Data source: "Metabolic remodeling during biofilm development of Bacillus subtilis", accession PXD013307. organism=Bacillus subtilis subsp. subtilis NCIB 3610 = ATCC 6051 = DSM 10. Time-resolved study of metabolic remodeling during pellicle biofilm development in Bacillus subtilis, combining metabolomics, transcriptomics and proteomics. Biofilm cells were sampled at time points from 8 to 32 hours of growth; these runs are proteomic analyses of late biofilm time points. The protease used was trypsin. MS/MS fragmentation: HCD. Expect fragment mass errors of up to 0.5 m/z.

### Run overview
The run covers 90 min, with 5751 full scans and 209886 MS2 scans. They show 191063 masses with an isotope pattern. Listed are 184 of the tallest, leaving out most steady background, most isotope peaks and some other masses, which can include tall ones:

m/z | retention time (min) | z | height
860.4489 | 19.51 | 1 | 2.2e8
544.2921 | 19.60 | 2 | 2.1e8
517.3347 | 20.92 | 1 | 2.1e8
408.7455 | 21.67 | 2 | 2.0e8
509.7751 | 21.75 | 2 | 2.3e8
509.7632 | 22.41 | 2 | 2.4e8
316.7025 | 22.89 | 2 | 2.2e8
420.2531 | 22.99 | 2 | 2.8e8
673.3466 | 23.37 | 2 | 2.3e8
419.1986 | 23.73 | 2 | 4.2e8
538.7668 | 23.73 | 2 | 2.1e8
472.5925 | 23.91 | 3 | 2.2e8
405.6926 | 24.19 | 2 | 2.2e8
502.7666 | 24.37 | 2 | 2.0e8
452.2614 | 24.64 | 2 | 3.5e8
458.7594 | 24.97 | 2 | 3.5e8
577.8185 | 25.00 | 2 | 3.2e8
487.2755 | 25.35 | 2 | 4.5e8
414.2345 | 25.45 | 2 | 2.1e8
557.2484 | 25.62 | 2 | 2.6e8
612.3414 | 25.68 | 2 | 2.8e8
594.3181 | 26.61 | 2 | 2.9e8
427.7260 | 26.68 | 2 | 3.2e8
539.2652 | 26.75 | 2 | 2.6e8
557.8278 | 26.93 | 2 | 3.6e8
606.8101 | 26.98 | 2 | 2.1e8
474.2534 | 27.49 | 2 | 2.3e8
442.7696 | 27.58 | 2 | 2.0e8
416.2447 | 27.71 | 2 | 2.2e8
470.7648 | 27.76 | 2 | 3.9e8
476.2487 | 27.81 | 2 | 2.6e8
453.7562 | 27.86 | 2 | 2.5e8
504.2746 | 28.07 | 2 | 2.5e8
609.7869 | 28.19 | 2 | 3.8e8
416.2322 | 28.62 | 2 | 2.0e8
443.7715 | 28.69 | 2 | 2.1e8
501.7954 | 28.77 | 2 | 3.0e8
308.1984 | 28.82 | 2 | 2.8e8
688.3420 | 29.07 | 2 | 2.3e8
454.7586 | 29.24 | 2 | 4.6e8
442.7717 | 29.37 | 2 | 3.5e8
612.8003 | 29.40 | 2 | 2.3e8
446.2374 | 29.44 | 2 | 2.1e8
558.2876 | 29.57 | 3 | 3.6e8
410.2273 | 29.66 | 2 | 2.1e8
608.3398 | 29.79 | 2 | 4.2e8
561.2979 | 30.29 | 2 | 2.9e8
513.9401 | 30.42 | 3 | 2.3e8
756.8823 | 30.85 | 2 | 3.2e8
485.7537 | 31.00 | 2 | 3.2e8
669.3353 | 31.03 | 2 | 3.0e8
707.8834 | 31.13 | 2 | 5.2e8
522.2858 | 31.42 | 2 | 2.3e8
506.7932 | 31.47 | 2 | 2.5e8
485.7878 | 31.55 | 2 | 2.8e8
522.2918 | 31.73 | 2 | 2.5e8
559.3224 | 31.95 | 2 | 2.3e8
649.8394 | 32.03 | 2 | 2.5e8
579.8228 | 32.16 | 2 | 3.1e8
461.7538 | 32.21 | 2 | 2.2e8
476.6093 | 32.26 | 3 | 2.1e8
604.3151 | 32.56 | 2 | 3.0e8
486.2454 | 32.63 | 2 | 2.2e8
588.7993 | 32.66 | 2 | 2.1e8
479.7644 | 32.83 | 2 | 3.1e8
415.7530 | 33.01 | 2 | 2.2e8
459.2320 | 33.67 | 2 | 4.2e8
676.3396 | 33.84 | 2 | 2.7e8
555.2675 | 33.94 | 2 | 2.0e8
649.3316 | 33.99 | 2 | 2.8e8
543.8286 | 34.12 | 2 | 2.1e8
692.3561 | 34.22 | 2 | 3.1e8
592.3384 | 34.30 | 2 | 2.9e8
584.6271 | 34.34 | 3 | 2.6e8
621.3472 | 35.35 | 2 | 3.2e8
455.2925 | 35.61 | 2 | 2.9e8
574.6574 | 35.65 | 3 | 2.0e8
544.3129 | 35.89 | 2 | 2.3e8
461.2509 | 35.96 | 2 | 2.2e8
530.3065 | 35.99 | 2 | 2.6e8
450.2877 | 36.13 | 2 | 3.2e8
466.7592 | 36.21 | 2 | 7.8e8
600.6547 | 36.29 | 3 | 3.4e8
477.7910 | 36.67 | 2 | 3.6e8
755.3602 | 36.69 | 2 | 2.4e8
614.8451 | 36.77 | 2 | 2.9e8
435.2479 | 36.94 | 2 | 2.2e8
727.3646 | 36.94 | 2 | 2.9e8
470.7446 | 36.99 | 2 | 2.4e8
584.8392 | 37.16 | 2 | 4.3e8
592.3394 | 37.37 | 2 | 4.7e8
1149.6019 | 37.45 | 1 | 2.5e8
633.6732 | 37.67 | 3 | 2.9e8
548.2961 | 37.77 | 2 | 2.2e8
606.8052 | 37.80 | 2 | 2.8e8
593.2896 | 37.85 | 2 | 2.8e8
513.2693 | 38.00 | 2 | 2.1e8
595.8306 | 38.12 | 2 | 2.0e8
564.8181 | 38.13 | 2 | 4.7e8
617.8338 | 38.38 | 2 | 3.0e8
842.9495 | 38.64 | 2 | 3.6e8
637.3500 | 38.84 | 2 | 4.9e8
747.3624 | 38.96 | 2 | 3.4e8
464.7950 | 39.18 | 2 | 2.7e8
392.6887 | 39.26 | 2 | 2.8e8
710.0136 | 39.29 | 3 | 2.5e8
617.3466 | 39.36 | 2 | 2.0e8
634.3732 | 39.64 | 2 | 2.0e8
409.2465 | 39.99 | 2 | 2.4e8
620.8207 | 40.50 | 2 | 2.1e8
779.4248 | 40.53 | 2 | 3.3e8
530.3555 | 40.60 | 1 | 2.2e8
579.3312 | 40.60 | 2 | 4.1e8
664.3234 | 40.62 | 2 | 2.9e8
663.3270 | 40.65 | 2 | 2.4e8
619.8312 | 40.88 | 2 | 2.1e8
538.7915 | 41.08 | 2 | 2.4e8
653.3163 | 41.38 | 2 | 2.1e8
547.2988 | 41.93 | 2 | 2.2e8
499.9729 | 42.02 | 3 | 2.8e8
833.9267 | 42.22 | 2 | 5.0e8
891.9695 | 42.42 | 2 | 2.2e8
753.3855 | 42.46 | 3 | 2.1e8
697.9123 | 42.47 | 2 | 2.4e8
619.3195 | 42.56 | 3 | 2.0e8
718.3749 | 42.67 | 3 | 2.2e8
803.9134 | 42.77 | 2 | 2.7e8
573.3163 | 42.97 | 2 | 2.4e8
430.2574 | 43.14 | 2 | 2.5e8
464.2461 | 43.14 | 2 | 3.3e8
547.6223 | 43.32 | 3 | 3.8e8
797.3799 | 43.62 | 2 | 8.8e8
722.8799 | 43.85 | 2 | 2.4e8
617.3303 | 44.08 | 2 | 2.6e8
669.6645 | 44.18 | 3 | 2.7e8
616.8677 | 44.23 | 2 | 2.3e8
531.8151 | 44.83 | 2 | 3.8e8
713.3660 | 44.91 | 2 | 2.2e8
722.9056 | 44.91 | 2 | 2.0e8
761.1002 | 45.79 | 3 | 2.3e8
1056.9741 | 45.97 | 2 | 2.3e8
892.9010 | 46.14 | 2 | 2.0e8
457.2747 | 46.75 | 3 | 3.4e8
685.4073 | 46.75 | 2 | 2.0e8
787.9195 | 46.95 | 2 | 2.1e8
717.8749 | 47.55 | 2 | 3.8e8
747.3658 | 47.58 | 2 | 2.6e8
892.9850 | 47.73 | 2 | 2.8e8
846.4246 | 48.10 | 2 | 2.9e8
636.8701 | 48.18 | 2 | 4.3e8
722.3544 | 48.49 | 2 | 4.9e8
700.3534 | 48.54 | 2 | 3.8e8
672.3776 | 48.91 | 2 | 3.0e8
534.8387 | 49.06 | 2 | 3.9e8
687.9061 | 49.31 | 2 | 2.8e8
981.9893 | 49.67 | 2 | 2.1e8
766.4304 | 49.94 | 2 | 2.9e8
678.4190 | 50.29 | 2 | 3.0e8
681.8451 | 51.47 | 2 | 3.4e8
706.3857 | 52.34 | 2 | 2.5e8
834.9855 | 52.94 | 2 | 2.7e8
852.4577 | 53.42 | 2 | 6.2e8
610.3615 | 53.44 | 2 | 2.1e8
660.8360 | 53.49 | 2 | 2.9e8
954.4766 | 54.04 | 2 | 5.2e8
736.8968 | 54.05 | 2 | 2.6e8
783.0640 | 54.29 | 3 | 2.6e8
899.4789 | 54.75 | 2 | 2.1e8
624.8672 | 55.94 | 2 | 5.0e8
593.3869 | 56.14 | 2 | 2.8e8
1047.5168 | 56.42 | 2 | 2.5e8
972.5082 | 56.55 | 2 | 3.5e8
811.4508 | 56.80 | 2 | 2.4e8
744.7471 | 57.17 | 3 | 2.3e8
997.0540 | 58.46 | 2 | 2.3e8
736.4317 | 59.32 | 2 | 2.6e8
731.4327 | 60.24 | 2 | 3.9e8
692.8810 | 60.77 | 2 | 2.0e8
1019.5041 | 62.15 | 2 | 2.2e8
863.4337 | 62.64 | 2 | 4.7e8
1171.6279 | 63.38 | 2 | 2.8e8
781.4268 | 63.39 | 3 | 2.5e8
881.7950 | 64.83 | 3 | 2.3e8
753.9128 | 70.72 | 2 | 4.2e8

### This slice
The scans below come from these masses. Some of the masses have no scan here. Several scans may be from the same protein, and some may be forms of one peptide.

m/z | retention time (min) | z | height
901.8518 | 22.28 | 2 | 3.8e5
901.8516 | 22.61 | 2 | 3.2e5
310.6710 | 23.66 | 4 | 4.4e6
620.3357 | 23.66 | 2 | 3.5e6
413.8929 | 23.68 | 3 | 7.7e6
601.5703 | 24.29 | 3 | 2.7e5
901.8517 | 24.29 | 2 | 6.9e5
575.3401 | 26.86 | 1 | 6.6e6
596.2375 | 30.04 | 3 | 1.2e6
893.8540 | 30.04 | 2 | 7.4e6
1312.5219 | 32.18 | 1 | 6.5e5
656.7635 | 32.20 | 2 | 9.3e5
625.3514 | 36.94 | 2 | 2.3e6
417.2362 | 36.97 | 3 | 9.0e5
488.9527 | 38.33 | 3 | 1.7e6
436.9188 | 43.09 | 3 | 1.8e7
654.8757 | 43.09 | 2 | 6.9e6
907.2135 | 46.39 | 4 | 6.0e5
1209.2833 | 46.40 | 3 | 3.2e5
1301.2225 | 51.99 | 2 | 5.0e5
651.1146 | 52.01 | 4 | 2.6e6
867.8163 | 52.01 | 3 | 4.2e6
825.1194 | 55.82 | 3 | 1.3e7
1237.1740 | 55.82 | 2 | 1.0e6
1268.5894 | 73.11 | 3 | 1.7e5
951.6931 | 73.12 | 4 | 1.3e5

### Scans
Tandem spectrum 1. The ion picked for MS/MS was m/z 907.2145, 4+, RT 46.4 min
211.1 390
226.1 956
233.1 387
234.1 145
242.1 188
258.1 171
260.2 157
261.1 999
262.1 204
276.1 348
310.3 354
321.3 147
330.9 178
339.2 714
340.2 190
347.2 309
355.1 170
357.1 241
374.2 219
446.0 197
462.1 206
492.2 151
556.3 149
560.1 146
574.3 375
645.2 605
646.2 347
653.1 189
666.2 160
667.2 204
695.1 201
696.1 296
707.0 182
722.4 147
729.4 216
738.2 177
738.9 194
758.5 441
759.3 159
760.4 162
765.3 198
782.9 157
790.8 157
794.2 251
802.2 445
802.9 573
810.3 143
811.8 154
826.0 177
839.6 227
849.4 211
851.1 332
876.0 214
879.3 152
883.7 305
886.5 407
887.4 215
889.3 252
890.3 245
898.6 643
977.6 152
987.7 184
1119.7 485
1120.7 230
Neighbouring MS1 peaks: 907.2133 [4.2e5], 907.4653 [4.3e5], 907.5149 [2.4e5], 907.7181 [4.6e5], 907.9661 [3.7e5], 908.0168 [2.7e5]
Call: LFIPGHHYQKDEVIQFADQTGDSLQLAQVAEK
Certainty: probable
Next best: -
Annotation: 233.1 a2; 261.1 b2; 276.1 y2; 347.2 y3; 374.2 b3; 556.3 y5-H2O; 574.3 y5; 645.2 y6; 758.5 y7; 759.3 y7+i; 782.9 b13²⁺; 839.6 b14²⁺; 886.5 y8; 887.4 y8+i

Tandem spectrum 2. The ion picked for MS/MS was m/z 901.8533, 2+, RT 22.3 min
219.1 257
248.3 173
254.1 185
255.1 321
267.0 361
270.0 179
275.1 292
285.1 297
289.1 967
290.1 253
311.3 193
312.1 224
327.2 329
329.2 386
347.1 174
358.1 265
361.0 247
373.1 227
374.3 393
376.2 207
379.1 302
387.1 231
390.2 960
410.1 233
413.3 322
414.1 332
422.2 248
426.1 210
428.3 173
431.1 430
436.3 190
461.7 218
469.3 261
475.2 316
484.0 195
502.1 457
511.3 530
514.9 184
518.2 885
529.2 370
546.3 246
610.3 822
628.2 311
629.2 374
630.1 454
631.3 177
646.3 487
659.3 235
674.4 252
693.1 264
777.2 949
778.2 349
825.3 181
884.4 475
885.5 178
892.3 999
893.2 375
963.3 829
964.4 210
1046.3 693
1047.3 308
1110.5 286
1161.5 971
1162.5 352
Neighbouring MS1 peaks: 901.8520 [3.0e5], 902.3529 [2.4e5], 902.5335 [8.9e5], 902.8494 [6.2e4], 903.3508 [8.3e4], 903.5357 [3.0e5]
Call: AGC(+57.02)SMADM(+15.99)ADMQQTNR
Certainty: confident
Next best: -
Annotation: 289.1 y2 or b3; 358.1 b4-H2O; 373.1 y3-NH3; 376.2 b4; 390.2 y3; 518.2 y4; 646.3 y5; 693.1 b7; 777.2 y6; 778.2 y6+i; 892.3 y7; 893.2 y7+i; 963.3 y8; 964.4 y8+i; 1110.5 y9

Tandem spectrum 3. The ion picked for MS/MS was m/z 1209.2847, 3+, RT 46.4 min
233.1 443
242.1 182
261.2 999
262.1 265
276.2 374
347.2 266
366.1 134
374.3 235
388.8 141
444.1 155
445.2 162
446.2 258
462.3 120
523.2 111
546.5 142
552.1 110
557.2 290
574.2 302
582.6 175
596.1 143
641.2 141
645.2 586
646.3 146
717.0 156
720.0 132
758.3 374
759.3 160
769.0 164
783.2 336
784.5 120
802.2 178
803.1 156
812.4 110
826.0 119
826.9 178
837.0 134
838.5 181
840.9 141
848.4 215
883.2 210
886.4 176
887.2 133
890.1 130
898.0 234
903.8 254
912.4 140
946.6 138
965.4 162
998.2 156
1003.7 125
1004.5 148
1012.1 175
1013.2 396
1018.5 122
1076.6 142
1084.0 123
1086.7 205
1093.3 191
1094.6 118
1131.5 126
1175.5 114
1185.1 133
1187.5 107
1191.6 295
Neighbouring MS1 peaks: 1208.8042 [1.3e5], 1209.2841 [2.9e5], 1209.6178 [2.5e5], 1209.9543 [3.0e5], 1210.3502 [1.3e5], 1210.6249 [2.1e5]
The same neutral mass as scan 1, at another charge and at about the same time. Recurring here: scan 1's b3, b13²⁺, y2, y3, y5, y6, y7 and y8.
Call: LFIPGHHYQKDEVIQFADQTGDSLQLAQVAEK
Certainty: confident
Next best: -
Annotation: 233.1 a2; 261.2 b2; 276.2 y2; 347.2 y3; 374.3 b3; 446.2 y4; 557.2 y5-NH3; 574.2 y5; 645.2 y6; 646.3 y6+i; 758.3 y7; 759.3 y7+i; 783.2 b13²⁺; 802.2 b7 or y15²⁺; 886.4 y8; 965.4 b8; 1086.7 y10; 1093.3 b9

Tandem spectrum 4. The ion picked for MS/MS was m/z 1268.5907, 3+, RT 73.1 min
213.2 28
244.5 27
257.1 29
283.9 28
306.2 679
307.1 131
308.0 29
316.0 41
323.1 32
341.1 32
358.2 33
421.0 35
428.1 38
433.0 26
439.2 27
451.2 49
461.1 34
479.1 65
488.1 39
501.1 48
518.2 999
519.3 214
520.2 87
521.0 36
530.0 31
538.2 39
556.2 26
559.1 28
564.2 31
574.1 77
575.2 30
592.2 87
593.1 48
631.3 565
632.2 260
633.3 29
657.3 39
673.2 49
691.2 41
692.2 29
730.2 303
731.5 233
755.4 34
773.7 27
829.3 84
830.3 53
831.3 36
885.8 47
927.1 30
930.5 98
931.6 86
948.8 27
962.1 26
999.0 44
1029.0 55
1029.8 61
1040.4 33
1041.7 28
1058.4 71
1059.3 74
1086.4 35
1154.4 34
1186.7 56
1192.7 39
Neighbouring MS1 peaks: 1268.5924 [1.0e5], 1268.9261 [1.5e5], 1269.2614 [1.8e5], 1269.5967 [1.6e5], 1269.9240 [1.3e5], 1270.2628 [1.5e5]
Call: EADYIVFC(+57.02)GVHFMAETADMLTSEQQTVVLPDMR
Certainty: confident
Next best: -
Annotation: 306.2 y2; 316.0 b3; 461.1 b4-H2O; 479.1 b4; 501.1 y4-NH3; 518.2 y4; 519.3 y4+i; 592.2 b5; 631.3 y5; 632.2 y5+i; 691.2 b6; 730.2 y6; 829.3 y7; 830.3 y7+i; 930.5 y8; 1029.0 b18²⁺; 1058.4 y9; 1154.4 b10; 1186.7 y10

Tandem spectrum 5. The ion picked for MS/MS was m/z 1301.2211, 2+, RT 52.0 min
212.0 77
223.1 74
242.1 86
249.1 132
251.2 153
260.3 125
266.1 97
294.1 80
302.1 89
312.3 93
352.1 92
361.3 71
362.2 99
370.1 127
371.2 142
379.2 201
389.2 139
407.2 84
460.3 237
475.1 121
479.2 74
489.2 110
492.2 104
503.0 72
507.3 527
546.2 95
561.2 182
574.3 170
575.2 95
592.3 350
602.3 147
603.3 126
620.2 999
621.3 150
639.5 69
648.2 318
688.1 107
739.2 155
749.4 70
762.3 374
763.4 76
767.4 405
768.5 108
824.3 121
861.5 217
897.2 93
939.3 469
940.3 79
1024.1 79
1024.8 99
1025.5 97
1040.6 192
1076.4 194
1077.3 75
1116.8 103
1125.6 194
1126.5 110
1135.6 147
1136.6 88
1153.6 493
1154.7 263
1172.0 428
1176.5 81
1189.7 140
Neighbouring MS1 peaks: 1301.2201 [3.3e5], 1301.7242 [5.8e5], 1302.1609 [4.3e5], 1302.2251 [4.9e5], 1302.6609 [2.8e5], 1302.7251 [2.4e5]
Call: KLQHIFGDTIIPLTYVNSTAEIK
Certainty: confident
Next best: -
Annotation: 242.1 b2; 260.3 y2; 352.1 b3-H2O; 370.1 b3; 371.2 y3-H2O; 389.2 y3; 460.3 y4; 479.2 a4; 489.2 b4-H2O; 507.3 b4; 561.2 y5; 592.3 a5; 602.3 b5-H2O; 620.2 b5; 621.3 b5+i; 648.2 y6; 749.4 b6-H2O; 762.3 y7; 763.4 y7+i; 767.4 b6; 768.5 b6+i; 824.3 b7; 861.5 y8; 939.3 b8; 940.3 b8+i; 1040.6 b9; 1116.8 y20²⁺; 1125.6 y10; 1126.5 y10+i; 1135.6 b10-H2O; 1153.6 b10; 1154.7 b10+i; 1172.0 b21²⁺ or y21-H2O²⁺

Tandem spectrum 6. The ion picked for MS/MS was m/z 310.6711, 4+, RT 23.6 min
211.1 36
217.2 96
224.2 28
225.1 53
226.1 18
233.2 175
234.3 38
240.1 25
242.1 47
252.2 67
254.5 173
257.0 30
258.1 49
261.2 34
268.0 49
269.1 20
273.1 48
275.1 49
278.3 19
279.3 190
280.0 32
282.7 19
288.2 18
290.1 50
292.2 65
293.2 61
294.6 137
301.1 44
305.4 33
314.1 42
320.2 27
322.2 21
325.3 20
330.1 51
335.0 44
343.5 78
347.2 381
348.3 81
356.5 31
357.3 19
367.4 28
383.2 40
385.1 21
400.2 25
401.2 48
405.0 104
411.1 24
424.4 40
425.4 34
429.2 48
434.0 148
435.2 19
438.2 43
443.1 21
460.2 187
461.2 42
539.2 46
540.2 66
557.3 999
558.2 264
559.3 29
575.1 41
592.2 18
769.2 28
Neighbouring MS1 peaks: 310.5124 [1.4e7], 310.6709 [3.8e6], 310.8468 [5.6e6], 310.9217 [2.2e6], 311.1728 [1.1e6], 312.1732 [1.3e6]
Call: LFIPGHHYQK
Certainty: confident
Next best: -
Annotation: 233.2 a2; 261.2 b2; 275.1 y2; 434.0 y7²⁺; 438.2 y3; 557.3 y4-H2O; 558.2 y4-H2O+i

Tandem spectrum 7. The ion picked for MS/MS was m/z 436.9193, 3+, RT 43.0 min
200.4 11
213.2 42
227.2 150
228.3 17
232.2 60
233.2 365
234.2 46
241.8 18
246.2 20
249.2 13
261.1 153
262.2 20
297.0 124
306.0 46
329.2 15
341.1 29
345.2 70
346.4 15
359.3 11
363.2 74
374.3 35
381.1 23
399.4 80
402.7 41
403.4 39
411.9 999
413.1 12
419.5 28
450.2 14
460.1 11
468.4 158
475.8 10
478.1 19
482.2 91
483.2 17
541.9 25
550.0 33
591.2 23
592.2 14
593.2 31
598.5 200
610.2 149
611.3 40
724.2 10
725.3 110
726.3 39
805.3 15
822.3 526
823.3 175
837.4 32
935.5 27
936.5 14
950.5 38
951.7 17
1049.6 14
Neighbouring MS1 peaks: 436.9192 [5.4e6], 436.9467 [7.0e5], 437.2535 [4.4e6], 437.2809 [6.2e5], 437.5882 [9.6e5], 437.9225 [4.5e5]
Call: ILFLPDQHLGR
Certainty: confident
Next best: -
Annotation: 227.2 b2; 232.2 y2; 297.0 y5-NH3²⁺ or y5-H2O²⁺; 341.1 b6-H2O²⁺; 345.2 y3; 363.2 y6²⁺; 374.3 b3; 399.4 y10³⁺; 402.7 y7-H2O²⁺; 411.9 y7²⁺; 468.4 y8²⁺; 482.2 y4; 483.2 y4+i; 541.9 y9²⁺; 593.2 y5-NH3; 598.5 y10²⁺; 610.2 y5; 611.3 y5+i; 725.3 y6; 726.3 y6+i; 822.3 y7; 823.3 y7+i; 935.5 y8; 936.5 y8+i

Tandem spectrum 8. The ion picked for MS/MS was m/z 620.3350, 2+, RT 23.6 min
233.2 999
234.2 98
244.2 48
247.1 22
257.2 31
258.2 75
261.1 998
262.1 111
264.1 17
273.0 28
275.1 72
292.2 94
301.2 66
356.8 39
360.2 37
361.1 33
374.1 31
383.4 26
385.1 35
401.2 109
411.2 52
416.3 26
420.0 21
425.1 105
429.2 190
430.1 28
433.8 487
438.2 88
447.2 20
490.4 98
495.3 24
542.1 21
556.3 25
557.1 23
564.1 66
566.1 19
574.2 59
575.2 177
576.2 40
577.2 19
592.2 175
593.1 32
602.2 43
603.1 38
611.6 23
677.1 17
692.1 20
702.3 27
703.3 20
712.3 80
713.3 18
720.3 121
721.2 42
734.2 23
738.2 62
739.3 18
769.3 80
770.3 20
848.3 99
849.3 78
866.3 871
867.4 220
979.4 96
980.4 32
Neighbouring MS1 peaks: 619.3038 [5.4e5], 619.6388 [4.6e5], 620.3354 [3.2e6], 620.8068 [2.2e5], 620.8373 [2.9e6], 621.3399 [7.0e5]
Same neutral mass as scan 6, at another charge and at about the same time. Recurring here: scan 6's b2, y2, y3 and y7²⁺.
Call: LFIPGHHYQK
Certainty: confident
Next best: -
Annotation: 233.2 a2; 257.2 y2-H2O; 261.1 b2; 275.1 y2; 374.1 b3; 385.1 y6²⁺; 433.8 y7²⁺; 438.2 y3; 490.4 y8²⁺; 575.2 y4; 576.2 y4+i; 712.3 y5; 713.3 y5+i; 769.3 y6; 770.3 y6+i; 848.3 y7-H2O; 866.3 y7; 867.4 y7+i; 979.4 y8; 980.4 y8+i

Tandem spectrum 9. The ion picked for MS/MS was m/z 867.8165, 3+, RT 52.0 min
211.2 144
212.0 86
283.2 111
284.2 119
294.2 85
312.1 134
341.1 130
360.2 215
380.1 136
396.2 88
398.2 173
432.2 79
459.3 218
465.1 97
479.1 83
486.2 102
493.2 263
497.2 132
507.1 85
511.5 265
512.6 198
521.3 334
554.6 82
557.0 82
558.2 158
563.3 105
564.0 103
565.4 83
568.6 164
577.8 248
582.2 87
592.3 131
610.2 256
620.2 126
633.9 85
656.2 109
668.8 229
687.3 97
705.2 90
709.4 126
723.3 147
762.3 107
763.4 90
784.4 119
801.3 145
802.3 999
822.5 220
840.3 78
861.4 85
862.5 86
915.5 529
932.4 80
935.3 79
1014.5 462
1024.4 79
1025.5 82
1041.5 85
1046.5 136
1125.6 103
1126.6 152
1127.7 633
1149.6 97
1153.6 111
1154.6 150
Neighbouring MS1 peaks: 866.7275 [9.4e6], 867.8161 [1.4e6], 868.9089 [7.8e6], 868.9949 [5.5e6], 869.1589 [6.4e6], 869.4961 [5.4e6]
The same neutral mass as scan 5, in a different charge state and at about the same time. Shared peaks include scan 5's b4, b10, y7, y8 and y10.
Call: KLQHIFGDTIIPLTYVNSTAEIK
Certainty: probable
Next best: -
Annotation: 507.1 b4; 521.3 b9²⁺; 563.3 y10²⁺; 620.2 y11²⁺ or b5; 633.9 b11²⁺; 668.8 y12²⁺; 762.3 y7; 861.4 y8; 1024.4 y9; 1125.6 y10; 1153.6 b10

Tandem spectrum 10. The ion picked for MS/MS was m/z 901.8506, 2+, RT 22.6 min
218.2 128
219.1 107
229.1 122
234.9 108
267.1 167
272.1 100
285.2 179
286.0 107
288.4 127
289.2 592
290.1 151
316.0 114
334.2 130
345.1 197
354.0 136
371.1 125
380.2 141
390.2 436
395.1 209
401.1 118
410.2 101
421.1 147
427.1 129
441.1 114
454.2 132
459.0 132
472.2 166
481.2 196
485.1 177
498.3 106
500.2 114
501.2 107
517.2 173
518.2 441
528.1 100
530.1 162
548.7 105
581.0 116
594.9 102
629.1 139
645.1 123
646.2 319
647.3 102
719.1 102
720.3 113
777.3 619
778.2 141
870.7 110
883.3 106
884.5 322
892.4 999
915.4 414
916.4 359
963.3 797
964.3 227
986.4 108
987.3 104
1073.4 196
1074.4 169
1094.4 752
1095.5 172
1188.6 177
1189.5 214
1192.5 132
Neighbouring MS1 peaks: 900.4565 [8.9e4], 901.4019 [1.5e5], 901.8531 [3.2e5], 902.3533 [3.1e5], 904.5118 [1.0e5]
The same precursor as scan 2 and at about the same time. A modification may sit on another residue here, which would move the fragments between the two sites. Shared peaks include scan 2's y3, y4, y5, y6, y7 and y8.
Call: AGC(+57.02)SM(+15.99)ADMADMQQTNR
Certainty: confident
Next best: -
Annotation: 272.1 y2-NH3 or b3-NH3; 289.2 y2; 390.2 y3; 518.2 y4; 646.2 y5; 647.3 y5+i; 777.3 y6; 778.2 y6+i; 883.3 a9; 892.4 y7; 963.3 y8; 964.3 y8+i; 1094.4 y9; 1095.5 y9+i

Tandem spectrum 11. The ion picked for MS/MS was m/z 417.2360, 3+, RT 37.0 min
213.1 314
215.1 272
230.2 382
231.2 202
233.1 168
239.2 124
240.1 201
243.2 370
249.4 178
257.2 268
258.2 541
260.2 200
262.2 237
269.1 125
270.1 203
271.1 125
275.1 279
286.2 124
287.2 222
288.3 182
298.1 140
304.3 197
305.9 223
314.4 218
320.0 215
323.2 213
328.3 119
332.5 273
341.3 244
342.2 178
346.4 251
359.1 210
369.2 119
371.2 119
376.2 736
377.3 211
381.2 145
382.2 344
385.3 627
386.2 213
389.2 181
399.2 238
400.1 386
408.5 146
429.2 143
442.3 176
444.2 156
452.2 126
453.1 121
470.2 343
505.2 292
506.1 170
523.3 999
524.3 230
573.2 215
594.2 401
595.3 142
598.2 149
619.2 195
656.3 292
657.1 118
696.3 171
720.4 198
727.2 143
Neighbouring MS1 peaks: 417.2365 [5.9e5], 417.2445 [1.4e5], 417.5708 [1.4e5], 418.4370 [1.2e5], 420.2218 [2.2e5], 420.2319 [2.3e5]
Call: KVLEWAFTQK
Certainty: confident
Next best: -
Annotation: 275.1 y2; 323.2 b3-H2O; 341.3 b3; 359.1 y3-NH3; 376.2 y3; 377.3 y3+i; 452.2 b4-H2O; 470.2 b4; 505.2 y4-H2O; 523.3 y4; 524.3 y4+i; 594.2 y5; 595.3 y5+i; 656.3 b5; 657.1 b5+i

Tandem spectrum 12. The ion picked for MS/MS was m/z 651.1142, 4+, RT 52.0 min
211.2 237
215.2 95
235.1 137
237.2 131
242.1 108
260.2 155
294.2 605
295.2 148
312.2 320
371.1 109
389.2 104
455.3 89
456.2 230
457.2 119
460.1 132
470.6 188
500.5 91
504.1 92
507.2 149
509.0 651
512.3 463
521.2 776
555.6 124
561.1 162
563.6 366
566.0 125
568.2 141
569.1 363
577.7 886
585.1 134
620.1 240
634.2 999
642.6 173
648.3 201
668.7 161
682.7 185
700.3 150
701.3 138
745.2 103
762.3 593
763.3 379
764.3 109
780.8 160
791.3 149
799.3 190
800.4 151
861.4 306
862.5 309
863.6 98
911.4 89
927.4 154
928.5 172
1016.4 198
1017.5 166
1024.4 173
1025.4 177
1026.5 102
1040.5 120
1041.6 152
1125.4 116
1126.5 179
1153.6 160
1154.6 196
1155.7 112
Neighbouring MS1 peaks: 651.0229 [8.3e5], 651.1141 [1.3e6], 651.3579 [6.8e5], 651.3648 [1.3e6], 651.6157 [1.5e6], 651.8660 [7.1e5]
Same neutral mass as scan 9, at another charge and at about the same time. The peaks in common include that scan's b4, b10, b11²⁺, y7, y8, y9, y10 and y12²⁺.
Call: KLQHIFGDTIIPLTYVNSTAEIK
Certainty: confident
Next best: -
Annotation: 242.1 b2; 260.2 y2; 371.1 y3-H2O; 389.2 y3; 460.1 y4; 507.2 b4; 561.1 y5; 577.7 b10²⁺; 620.1 y11²⁺ or b5; 634.2 b11²⁺; 648.3 y6; 668.7 y12²⁺; 682.7 b12²⁺; 762.3 y7; 763.3 y7+i; 861.4 y8; 911.4 b16-H2O²⁺ or a8; 1024.4 y9; 1040.5 b9; 1125.4 y10; 1153.6 b10

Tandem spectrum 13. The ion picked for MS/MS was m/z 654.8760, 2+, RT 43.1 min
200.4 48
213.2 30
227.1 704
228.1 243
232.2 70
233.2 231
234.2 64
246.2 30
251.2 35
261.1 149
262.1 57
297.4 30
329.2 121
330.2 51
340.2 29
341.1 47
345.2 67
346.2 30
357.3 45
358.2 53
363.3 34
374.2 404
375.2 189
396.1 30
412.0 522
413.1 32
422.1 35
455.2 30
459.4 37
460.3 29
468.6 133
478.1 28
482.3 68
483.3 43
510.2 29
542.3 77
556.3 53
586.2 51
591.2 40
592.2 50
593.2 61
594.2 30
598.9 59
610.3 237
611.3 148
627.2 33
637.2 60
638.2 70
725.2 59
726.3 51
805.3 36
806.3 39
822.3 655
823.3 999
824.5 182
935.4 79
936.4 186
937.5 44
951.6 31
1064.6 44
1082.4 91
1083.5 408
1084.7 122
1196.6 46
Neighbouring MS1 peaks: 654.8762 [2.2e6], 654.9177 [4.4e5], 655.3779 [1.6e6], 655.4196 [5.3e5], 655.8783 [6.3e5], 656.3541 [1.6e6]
The same neutral mass as scan 7, in a different charge state and at about the same time. The peaks in common include that scan's y4, y5, y6, y6²⁺, y7, y7²⁺, y8 and y8²⁺.
Call: ILFLPDQHLGR
Certainty: confident
Next best: -
Annotation: 227.1 b2; 232.2 y2; 345.2 y3; 363.3 y6²⁺; 374.2 b3; 412.0 y7²⁺; 468.6 y8²⁺; 482.3 y4; 593.2 y5-NH3; 594.2 y5-NH3+i; 610.3 y5; 725.2 y6; 805.3 y7-NH3; 822.3 y7; 935.4 y8; 936.4 a8; 1064.6 y9-H2O; 1082.4 y9

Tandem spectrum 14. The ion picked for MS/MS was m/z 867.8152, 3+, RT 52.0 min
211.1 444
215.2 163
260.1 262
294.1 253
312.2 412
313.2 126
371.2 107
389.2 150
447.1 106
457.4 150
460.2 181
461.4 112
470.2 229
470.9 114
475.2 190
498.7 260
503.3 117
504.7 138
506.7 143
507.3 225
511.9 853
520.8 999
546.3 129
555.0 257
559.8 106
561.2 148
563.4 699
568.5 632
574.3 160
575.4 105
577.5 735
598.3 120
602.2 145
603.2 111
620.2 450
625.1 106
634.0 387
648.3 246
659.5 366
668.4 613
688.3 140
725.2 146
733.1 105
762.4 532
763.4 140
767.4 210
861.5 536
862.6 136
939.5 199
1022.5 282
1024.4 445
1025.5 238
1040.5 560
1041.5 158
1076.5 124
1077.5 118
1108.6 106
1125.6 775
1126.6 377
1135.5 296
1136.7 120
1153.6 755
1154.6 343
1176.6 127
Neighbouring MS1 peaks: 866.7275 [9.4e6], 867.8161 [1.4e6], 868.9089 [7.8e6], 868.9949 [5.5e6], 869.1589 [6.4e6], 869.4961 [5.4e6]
The same neutral mass as scan 5, at another charge and at about the same time. Shared peaks include scan 5's y2, y3, y4, y5, y6, y7, y8 and y10.
Call: KLQHIFGDTIIPLTYVNSTAEIK
Certainty: confident
Next best: -
Annotation: 260.1 y2; 371.2 y3-H2O; 389.2 y3; 460.2 y4; 470.2 b8²⁺; 507.3 b4; 520.8 b9²⁺; 561.2 y5; 563.4 y10²⁺; 577.5 b10²⁺; 620.2 y11²⁺ or b5; 625.1 b11-H2O²⁺; 634.0 b11²⁺; 648.3 y6; 668.4 y12²⁺; 725.2 y13²⁺; 762.4 y7; 763.4 y7+i; 767.4 b6; 861.5 y8; 862.6 y8+i; 939.5 b8; 1022.5 b9-H2O; 1024.4 y9; 1025.5 y9+i; 1040.5 b9; 1041.5 b9+i; 1125.6 y10; 1126.6 y10+i; 1135.5 b10-H2O; 1136.7 b10-H2O+i; 1153.6 b10; 1154.6 b10+i

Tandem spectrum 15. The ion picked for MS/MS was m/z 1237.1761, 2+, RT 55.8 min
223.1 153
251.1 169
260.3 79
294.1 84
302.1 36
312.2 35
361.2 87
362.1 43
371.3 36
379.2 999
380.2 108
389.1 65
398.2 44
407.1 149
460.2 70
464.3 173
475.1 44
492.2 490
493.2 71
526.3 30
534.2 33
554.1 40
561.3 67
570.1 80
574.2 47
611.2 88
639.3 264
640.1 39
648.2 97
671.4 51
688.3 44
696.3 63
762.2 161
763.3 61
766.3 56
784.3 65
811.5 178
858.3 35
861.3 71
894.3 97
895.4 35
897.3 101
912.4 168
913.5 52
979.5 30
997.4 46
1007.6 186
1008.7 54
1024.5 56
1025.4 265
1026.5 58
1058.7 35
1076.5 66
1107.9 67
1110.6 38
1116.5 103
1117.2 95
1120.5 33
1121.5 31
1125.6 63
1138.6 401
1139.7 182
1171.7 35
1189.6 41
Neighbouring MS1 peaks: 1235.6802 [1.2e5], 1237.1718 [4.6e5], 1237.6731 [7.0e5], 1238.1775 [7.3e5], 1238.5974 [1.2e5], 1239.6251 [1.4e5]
Relative to scan 14, the neutral mass is about 128.09 Da lighter. Recurring here: that scan's y3, y4, y5, y6, y7, y8, y9 and y10. Shifted by that mass: scan 14's b4 to 379.2 (b3 here), b6 to 639.3 (b5 here), b8 to 811.5 (b7 here), b9 to 912.4 (b8 here), b10 to 1025.4 (b9 here).
Call: LQHIFGDTIIPLTYVNSTAEIK
Certainty: confident
Next best: -
Annotation: 260.3 y2; 361.2 b3-H2O; 379.2 b3; 380.2 b3+i; 389.1 y3; 460.2 y4; 464.3 a4; 475.1 b4-NH3; 492.2 b4; 493.2 b4+i; 561.3 y5; 639.3 b5; 640.1 b5+i; 648.2 y6; 696.3 b6; 762.2 y7; 763.3 y7+i; 811.5 b7; 861.3 y8; 894.3 b8-H2O; 912.4 b8; 913.5 b8+i; 997.4 a9; 1007.6 b9-H2O or b18²⁺; 1024.5 y9; 1025.4 b9; 1026.5 b9+i; 1110.6 a10; 1116.5 y20²⁺; 1120.5 b10-H2O; 1125.6 y10; 1138.6 b10; 1139.7 b10+i

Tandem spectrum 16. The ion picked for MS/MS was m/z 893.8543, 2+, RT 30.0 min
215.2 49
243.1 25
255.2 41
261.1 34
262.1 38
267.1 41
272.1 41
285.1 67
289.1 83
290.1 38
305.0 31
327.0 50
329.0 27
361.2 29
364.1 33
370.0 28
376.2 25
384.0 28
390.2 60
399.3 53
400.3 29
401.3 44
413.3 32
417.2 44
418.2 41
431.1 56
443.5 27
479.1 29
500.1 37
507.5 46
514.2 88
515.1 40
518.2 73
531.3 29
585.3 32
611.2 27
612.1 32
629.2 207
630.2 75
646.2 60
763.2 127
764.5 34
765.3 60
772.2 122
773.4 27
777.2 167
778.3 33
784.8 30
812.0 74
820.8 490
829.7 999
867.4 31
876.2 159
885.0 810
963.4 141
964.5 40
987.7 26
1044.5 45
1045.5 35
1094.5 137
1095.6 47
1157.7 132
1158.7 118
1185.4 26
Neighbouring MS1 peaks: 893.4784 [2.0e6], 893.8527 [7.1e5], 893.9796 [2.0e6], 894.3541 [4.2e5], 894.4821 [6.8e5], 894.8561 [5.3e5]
Relative to scan 10, this peptide measures about 15.99 Da lighter. Shared peaks include scan 10's y3, y4, y5, y6, y8 and y9.
Call: AGC(+57.02)SMADMADMQQTNR
Certainty: confident
Next best: -
Annotation: 261.1 a3; 272.1 y2-NH3; 289.1 b3 or y2; 376.2 b4; 390.2 y3; 479.1 a5; 500.1 y4-H2O; 518.2 y4; 629.2 y5-NH3; 630.2 y5-NH3+i; 646.2 y5; 777.2 y6; 778.3 y6+i; 820.8 y14-H2O²⁺; 829.7 y14²⁺; 885.0 precursor-H2O²⁺; 963.4 y8; 964.5 y8+i; 1094.5 y9; 1095.6 y9+i

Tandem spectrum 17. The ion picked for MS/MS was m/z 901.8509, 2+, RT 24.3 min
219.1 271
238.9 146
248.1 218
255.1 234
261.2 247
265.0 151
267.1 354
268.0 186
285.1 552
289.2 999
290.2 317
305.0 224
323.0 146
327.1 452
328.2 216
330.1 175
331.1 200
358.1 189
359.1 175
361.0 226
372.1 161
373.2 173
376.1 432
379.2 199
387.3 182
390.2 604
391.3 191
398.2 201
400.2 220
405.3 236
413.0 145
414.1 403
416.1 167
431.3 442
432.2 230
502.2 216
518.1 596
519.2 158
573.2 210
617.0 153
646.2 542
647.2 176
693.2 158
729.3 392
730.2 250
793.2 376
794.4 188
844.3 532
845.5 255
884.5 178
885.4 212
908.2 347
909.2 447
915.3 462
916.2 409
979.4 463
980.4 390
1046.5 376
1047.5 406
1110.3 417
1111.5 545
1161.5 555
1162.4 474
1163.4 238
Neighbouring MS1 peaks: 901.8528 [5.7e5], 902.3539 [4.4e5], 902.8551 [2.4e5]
Same precursor as scan 10, but 2 min later. A modification may sit on another residue here, which would move the fragments between the two sites. Recurring here: scan 10's y3, y4 and y5.
Call: AGC(+57.02)SMADMADM(+15.99)QQTNR
Certainty: confident
Next best: -
Annotation: 261.2 a3; 289.2 y2 or b3; 358.1 b4-H2O; 372.1 y3-H2O; 373.2 y3-NH3; 376.1 b4; 390.2 y3; 391.3 y3+i; 518.1 y4; 519.2 y4+i; 646.2 y5; 647.2 y5+i; 693.2 b7; 793.2 y6; 908.2 y7; 979.4 y8; 1110.3 y9

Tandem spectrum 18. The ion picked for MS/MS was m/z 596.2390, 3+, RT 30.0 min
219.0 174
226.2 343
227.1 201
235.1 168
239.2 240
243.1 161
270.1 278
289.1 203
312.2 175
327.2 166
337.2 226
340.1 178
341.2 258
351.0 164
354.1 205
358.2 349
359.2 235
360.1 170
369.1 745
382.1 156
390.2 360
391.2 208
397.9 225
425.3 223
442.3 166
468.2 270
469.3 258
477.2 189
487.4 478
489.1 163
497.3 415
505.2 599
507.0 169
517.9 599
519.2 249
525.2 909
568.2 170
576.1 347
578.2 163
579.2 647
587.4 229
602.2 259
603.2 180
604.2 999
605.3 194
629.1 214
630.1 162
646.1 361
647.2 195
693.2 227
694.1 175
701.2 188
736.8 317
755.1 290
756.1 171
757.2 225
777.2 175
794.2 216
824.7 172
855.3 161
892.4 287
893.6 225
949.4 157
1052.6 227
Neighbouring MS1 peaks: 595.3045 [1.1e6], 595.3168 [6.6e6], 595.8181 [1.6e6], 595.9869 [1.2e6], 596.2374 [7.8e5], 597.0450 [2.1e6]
Same neutral mass as scan 16, at another charge and at about the same time. Recurring here: scan 16's y3, y4, y5 and y6.
Call: AGC(+57.02)SMADMADMQQTNR
Certainty: confident
Next best: -
Annotation: 289.1 y2 or b3; 390.2 y3; 489.1 b5-H2O; 507.0 b5; 517.9 y4; 578.2 b6; 646.1 y5; 647.2 y5+i; 693.2 b7; 777.2 y6; 892.4 y7

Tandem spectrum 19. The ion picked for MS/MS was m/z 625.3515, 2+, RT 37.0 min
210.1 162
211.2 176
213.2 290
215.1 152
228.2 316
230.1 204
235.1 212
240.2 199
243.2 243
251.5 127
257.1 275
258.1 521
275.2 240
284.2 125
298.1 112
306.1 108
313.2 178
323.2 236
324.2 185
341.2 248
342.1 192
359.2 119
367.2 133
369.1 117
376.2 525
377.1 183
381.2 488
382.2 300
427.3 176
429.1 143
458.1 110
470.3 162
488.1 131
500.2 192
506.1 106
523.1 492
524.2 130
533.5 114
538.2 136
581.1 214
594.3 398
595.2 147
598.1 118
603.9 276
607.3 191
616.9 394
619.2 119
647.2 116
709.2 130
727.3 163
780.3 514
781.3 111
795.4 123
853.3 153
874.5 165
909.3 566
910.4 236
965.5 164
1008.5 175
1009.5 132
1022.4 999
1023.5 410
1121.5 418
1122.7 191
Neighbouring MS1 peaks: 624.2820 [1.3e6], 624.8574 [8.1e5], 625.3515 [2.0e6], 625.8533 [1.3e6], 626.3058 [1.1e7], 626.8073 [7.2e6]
Same neutral mass as scan 11, at another charge and at about the same time. Shared peaks include scan 11's b3, b4, y2, y3, y4 and y5.
Call: KVLEWAFTQK
Certainty: confident
Next best: -
Annotation: 210.1 b2-H2O; 228.2 b2; 257.1 y2-H2O; 258.1 y2-NH3; 275.2 y2; 313.2 a3; 323.2 b3-H2O; 341.2 b3; 359.2 y3-NH3; 376.2 y3; 377.1 y3+i; 470.3 b4; 523.1 y4; 524.2 y4+i; 594.3 y5; 595.2 y5+i; 727.3 b6; 780.3 y6; 781.3 y6+i; 874.5 b7; 909.3 y7; 910.4 y7+i; 1022.4 y8; 1023.5 y8+i; 1121.5 y9; 1122.7 y9+i

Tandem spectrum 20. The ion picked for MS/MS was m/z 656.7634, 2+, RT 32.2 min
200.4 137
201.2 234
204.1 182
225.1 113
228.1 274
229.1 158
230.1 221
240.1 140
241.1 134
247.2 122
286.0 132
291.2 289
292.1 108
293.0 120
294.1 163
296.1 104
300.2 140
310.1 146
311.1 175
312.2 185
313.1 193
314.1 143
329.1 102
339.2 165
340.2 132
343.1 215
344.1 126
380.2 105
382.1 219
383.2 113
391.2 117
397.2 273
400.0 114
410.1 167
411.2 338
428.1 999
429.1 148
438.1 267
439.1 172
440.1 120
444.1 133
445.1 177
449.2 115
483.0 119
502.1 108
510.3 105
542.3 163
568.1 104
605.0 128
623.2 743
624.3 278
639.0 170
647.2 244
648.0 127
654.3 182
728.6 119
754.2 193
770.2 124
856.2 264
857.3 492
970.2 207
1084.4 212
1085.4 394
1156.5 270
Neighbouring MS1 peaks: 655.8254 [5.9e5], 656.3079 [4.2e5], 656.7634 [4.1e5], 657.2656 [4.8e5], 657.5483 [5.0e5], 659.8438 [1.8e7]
Call: (-17.03)-QSNDMMPESYK
Certainty: confident
Next best: -
Annotation: 296.1 b3-NH3; 310.1 y2; 312.2 y5²⁺; 313.1 b3; 380.2 y3-NH3; 397.2 y3; 400.0 a4; 410.1 b4-H2O; 411.2 b4-NH3; 428.1 b4; 429.1 b4+i; 623.2 y5; 624.3 y5+i; 754.2 y6; 770.2 b7-NH3

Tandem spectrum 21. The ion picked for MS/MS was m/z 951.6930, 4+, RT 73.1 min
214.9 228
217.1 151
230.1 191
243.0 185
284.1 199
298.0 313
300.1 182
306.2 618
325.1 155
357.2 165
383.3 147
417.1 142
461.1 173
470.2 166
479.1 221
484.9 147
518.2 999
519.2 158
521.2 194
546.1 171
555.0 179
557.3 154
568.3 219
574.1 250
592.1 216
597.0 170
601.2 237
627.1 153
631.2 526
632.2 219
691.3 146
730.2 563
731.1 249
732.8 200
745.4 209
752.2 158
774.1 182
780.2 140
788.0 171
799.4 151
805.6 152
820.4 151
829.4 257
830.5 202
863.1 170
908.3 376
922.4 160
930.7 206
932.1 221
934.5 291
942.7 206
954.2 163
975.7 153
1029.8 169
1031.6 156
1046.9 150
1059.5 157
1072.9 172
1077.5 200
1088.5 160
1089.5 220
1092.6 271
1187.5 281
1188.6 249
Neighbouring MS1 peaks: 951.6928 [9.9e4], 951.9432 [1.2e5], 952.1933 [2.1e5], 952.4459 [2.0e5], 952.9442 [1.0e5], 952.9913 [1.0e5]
The same neutral mass as scan 4, in a different charge state and at about the same time. Recurring here: scan 4's b4, b5, b6, y2, y4, y5, y6 and y7.
Call: EADYIVFC(+57.02)GVHFMAETADMLTSEQQTVVLPDMR
Certainty: probable
Next best: -
Annotation: 298.0 b3-H2O; 306.2 y2; 461.1 b4-H2O; 479.1 b4; 518.2 y4; 519.2 y4+i; 574.1 b5-H2O; 592.1 b5; 631.2 y5; 632.2 y5+i; 691.3 b6; 730.2 y6; 731.1 y6+i; 820.4 b7-H2O; 829.4 y7; 932.1 y16²⁺

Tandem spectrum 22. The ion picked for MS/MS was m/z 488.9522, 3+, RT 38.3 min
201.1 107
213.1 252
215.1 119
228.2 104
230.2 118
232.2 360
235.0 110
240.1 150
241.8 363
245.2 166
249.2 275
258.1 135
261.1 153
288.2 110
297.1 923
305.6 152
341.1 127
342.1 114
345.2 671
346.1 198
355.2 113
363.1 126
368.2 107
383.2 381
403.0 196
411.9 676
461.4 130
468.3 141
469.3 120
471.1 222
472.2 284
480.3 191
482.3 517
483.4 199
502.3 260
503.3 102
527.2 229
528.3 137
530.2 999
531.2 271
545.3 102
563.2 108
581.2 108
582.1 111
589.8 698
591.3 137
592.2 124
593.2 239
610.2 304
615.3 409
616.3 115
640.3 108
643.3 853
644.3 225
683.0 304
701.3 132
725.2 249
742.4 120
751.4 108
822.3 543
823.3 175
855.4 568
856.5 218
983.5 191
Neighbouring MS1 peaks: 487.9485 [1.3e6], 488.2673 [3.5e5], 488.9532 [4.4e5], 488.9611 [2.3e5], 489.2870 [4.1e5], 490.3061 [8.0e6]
Against scan 13, this peptide measures about 156.10 Da heavier. Recurring here: that scan's y2, y3, y4, y5, y6, y6²⁺, y7 and y8²⁺. Shifted by that mass: that scan's b2 to 383.2 (b3 here), b3 to 530.2 (b4 here).
Call: RILFLPDQHLGR
Certainty: confident
Next best: -
Annotation: 232.2 y2; 241.8 y4²⁺; 305.6 y5²⁺; 345.2 y3; 355.2 a3; 363.1 y6²⁺; 383.2 b3; 411.9 y7²⁺ or b10³⁺; 468.3 y8²⁺; 482.3 y4; 483.4 y4+i; 502.3 a4; 530.2 b4; 531.2 b4+i; 593.2 y5-NH3; 610.2 y5; 643.3 b5; 644.3 b5+i; 725.2 y6; 822.3 y7; 823.3 y7+i; 855.4 b7; 856.5 b7+i; 983.5 b8

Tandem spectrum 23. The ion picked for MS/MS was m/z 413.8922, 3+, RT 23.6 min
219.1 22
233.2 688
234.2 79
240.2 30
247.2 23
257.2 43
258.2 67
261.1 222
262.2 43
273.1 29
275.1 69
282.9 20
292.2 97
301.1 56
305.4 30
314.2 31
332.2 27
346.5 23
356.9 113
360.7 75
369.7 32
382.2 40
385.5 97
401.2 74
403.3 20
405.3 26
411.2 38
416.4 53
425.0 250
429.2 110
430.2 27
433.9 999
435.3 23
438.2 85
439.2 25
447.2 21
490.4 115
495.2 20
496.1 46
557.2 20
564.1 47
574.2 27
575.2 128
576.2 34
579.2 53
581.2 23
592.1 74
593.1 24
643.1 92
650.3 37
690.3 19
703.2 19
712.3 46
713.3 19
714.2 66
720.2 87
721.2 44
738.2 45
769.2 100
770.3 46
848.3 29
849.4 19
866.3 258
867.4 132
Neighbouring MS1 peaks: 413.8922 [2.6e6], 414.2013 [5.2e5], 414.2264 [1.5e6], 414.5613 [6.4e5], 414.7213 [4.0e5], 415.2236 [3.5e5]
Same neutral mass as scan 6, in a different charge state and at about the same time. Shared peaks include scan 6's b2, y2, y3 and y7²⁺.
Call: LFIPGHHYQK
Certainty: confident
Next best: -
Annotation: 233.2 a2; 261.1 b2; 275.1 y2; 356.9 y5²⁺; 385.5 y6²⁺; 433.9 y7²⁺; 438.2 y3; 439.2 y3+i; 490.4 y8²⁺; 557.2 y4-H2O; 575.2 y4; 576.2 y4+i; 712.3 y5; 713.3 y5+i; 769.2 y6; 770.3 y6+i; 866.3 y7; 867.4 y7+i

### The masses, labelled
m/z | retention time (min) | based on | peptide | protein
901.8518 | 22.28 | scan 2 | AGC(+57.02)SMADM(+15.99)ADMQQTNR | nadA
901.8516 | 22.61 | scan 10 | AGC(+57.02)SM(+15.99)ADMADMQQTNR | nadA
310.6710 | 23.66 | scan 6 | LFIPGHHYQK | nadA
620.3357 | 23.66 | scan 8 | LFIPGHHYQK | nadA
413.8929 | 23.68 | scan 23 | LFIPGHHYQK | nadA
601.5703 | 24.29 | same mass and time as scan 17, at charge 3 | AGC(+57.02)SMADMADM(+15.99)QQTNR | nadA
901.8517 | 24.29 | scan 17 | AGC(+57.02)SMADMADM(+15.99)QQTNR | nadA
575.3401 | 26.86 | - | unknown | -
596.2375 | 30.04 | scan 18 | AGC(+57.02)SMADMADMQQTNR | nadA
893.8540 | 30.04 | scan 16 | AGC(+57.02)SMADMADMQQTNR | nadA
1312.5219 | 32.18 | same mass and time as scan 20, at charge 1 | (-17.03)-QSNDMMPESYK | nadA
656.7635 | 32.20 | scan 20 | (-17.03)-QSNDMMPESYK | nadA
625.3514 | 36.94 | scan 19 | KVLEWAFTQK | nadA
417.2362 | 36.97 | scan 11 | KVLEWAFTQK | nadA
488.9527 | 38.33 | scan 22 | RILFLPDQHLGR | nadA
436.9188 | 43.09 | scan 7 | ILFLPDQHLGR | nadA
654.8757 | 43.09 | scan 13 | ILFLPDQHLGR | nadA
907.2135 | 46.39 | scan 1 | LFIPGHHYQKDEVIQFADQTGDSLQLAQVAEK | nadA
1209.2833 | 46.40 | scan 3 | LFIPGHHYQKDEVIQFADQTGDSLQLAQVAEK | nadA
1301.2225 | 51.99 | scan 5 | KLQHIFGDTIIPLTYVNSTAEIK | nadA
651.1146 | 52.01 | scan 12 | KLQHIFGDTIIPLTYVNSTAEIK | nadA
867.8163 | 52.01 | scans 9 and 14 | KLQHIFGDTIIPLTYVNSTAEIK | nadA
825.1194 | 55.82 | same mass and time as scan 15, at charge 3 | LQHIFGDTIIPLTYVNSTAEIK | nadA
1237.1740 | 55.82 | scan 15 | LQHIFGDTIIPLTYVNSTAEIK | nadA
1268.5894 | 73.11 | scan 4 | EADYIVFC(+57.02)GVHFMAETADMLTSEQQTVVLPDMR | nadA
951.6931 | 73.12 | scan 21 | EADYIVFC(+57.02)GVHFMAETADMLTSEQQTVVLPDMR | nadA

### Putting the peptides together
- Scans 1, 2, 3, 4, 5, 6, 7, 8, 9, 10, 11, 12, 13, 14, 15, 16, 17, 18, 19, 20, 21, 22 and 23: 10 peptides of Quinolinate synthase (nadA, Q9KWZ1). These scans cover residues 9-19, 41-72, 75-123, 127-149, 167-176 and 178-189 of its 368 residues.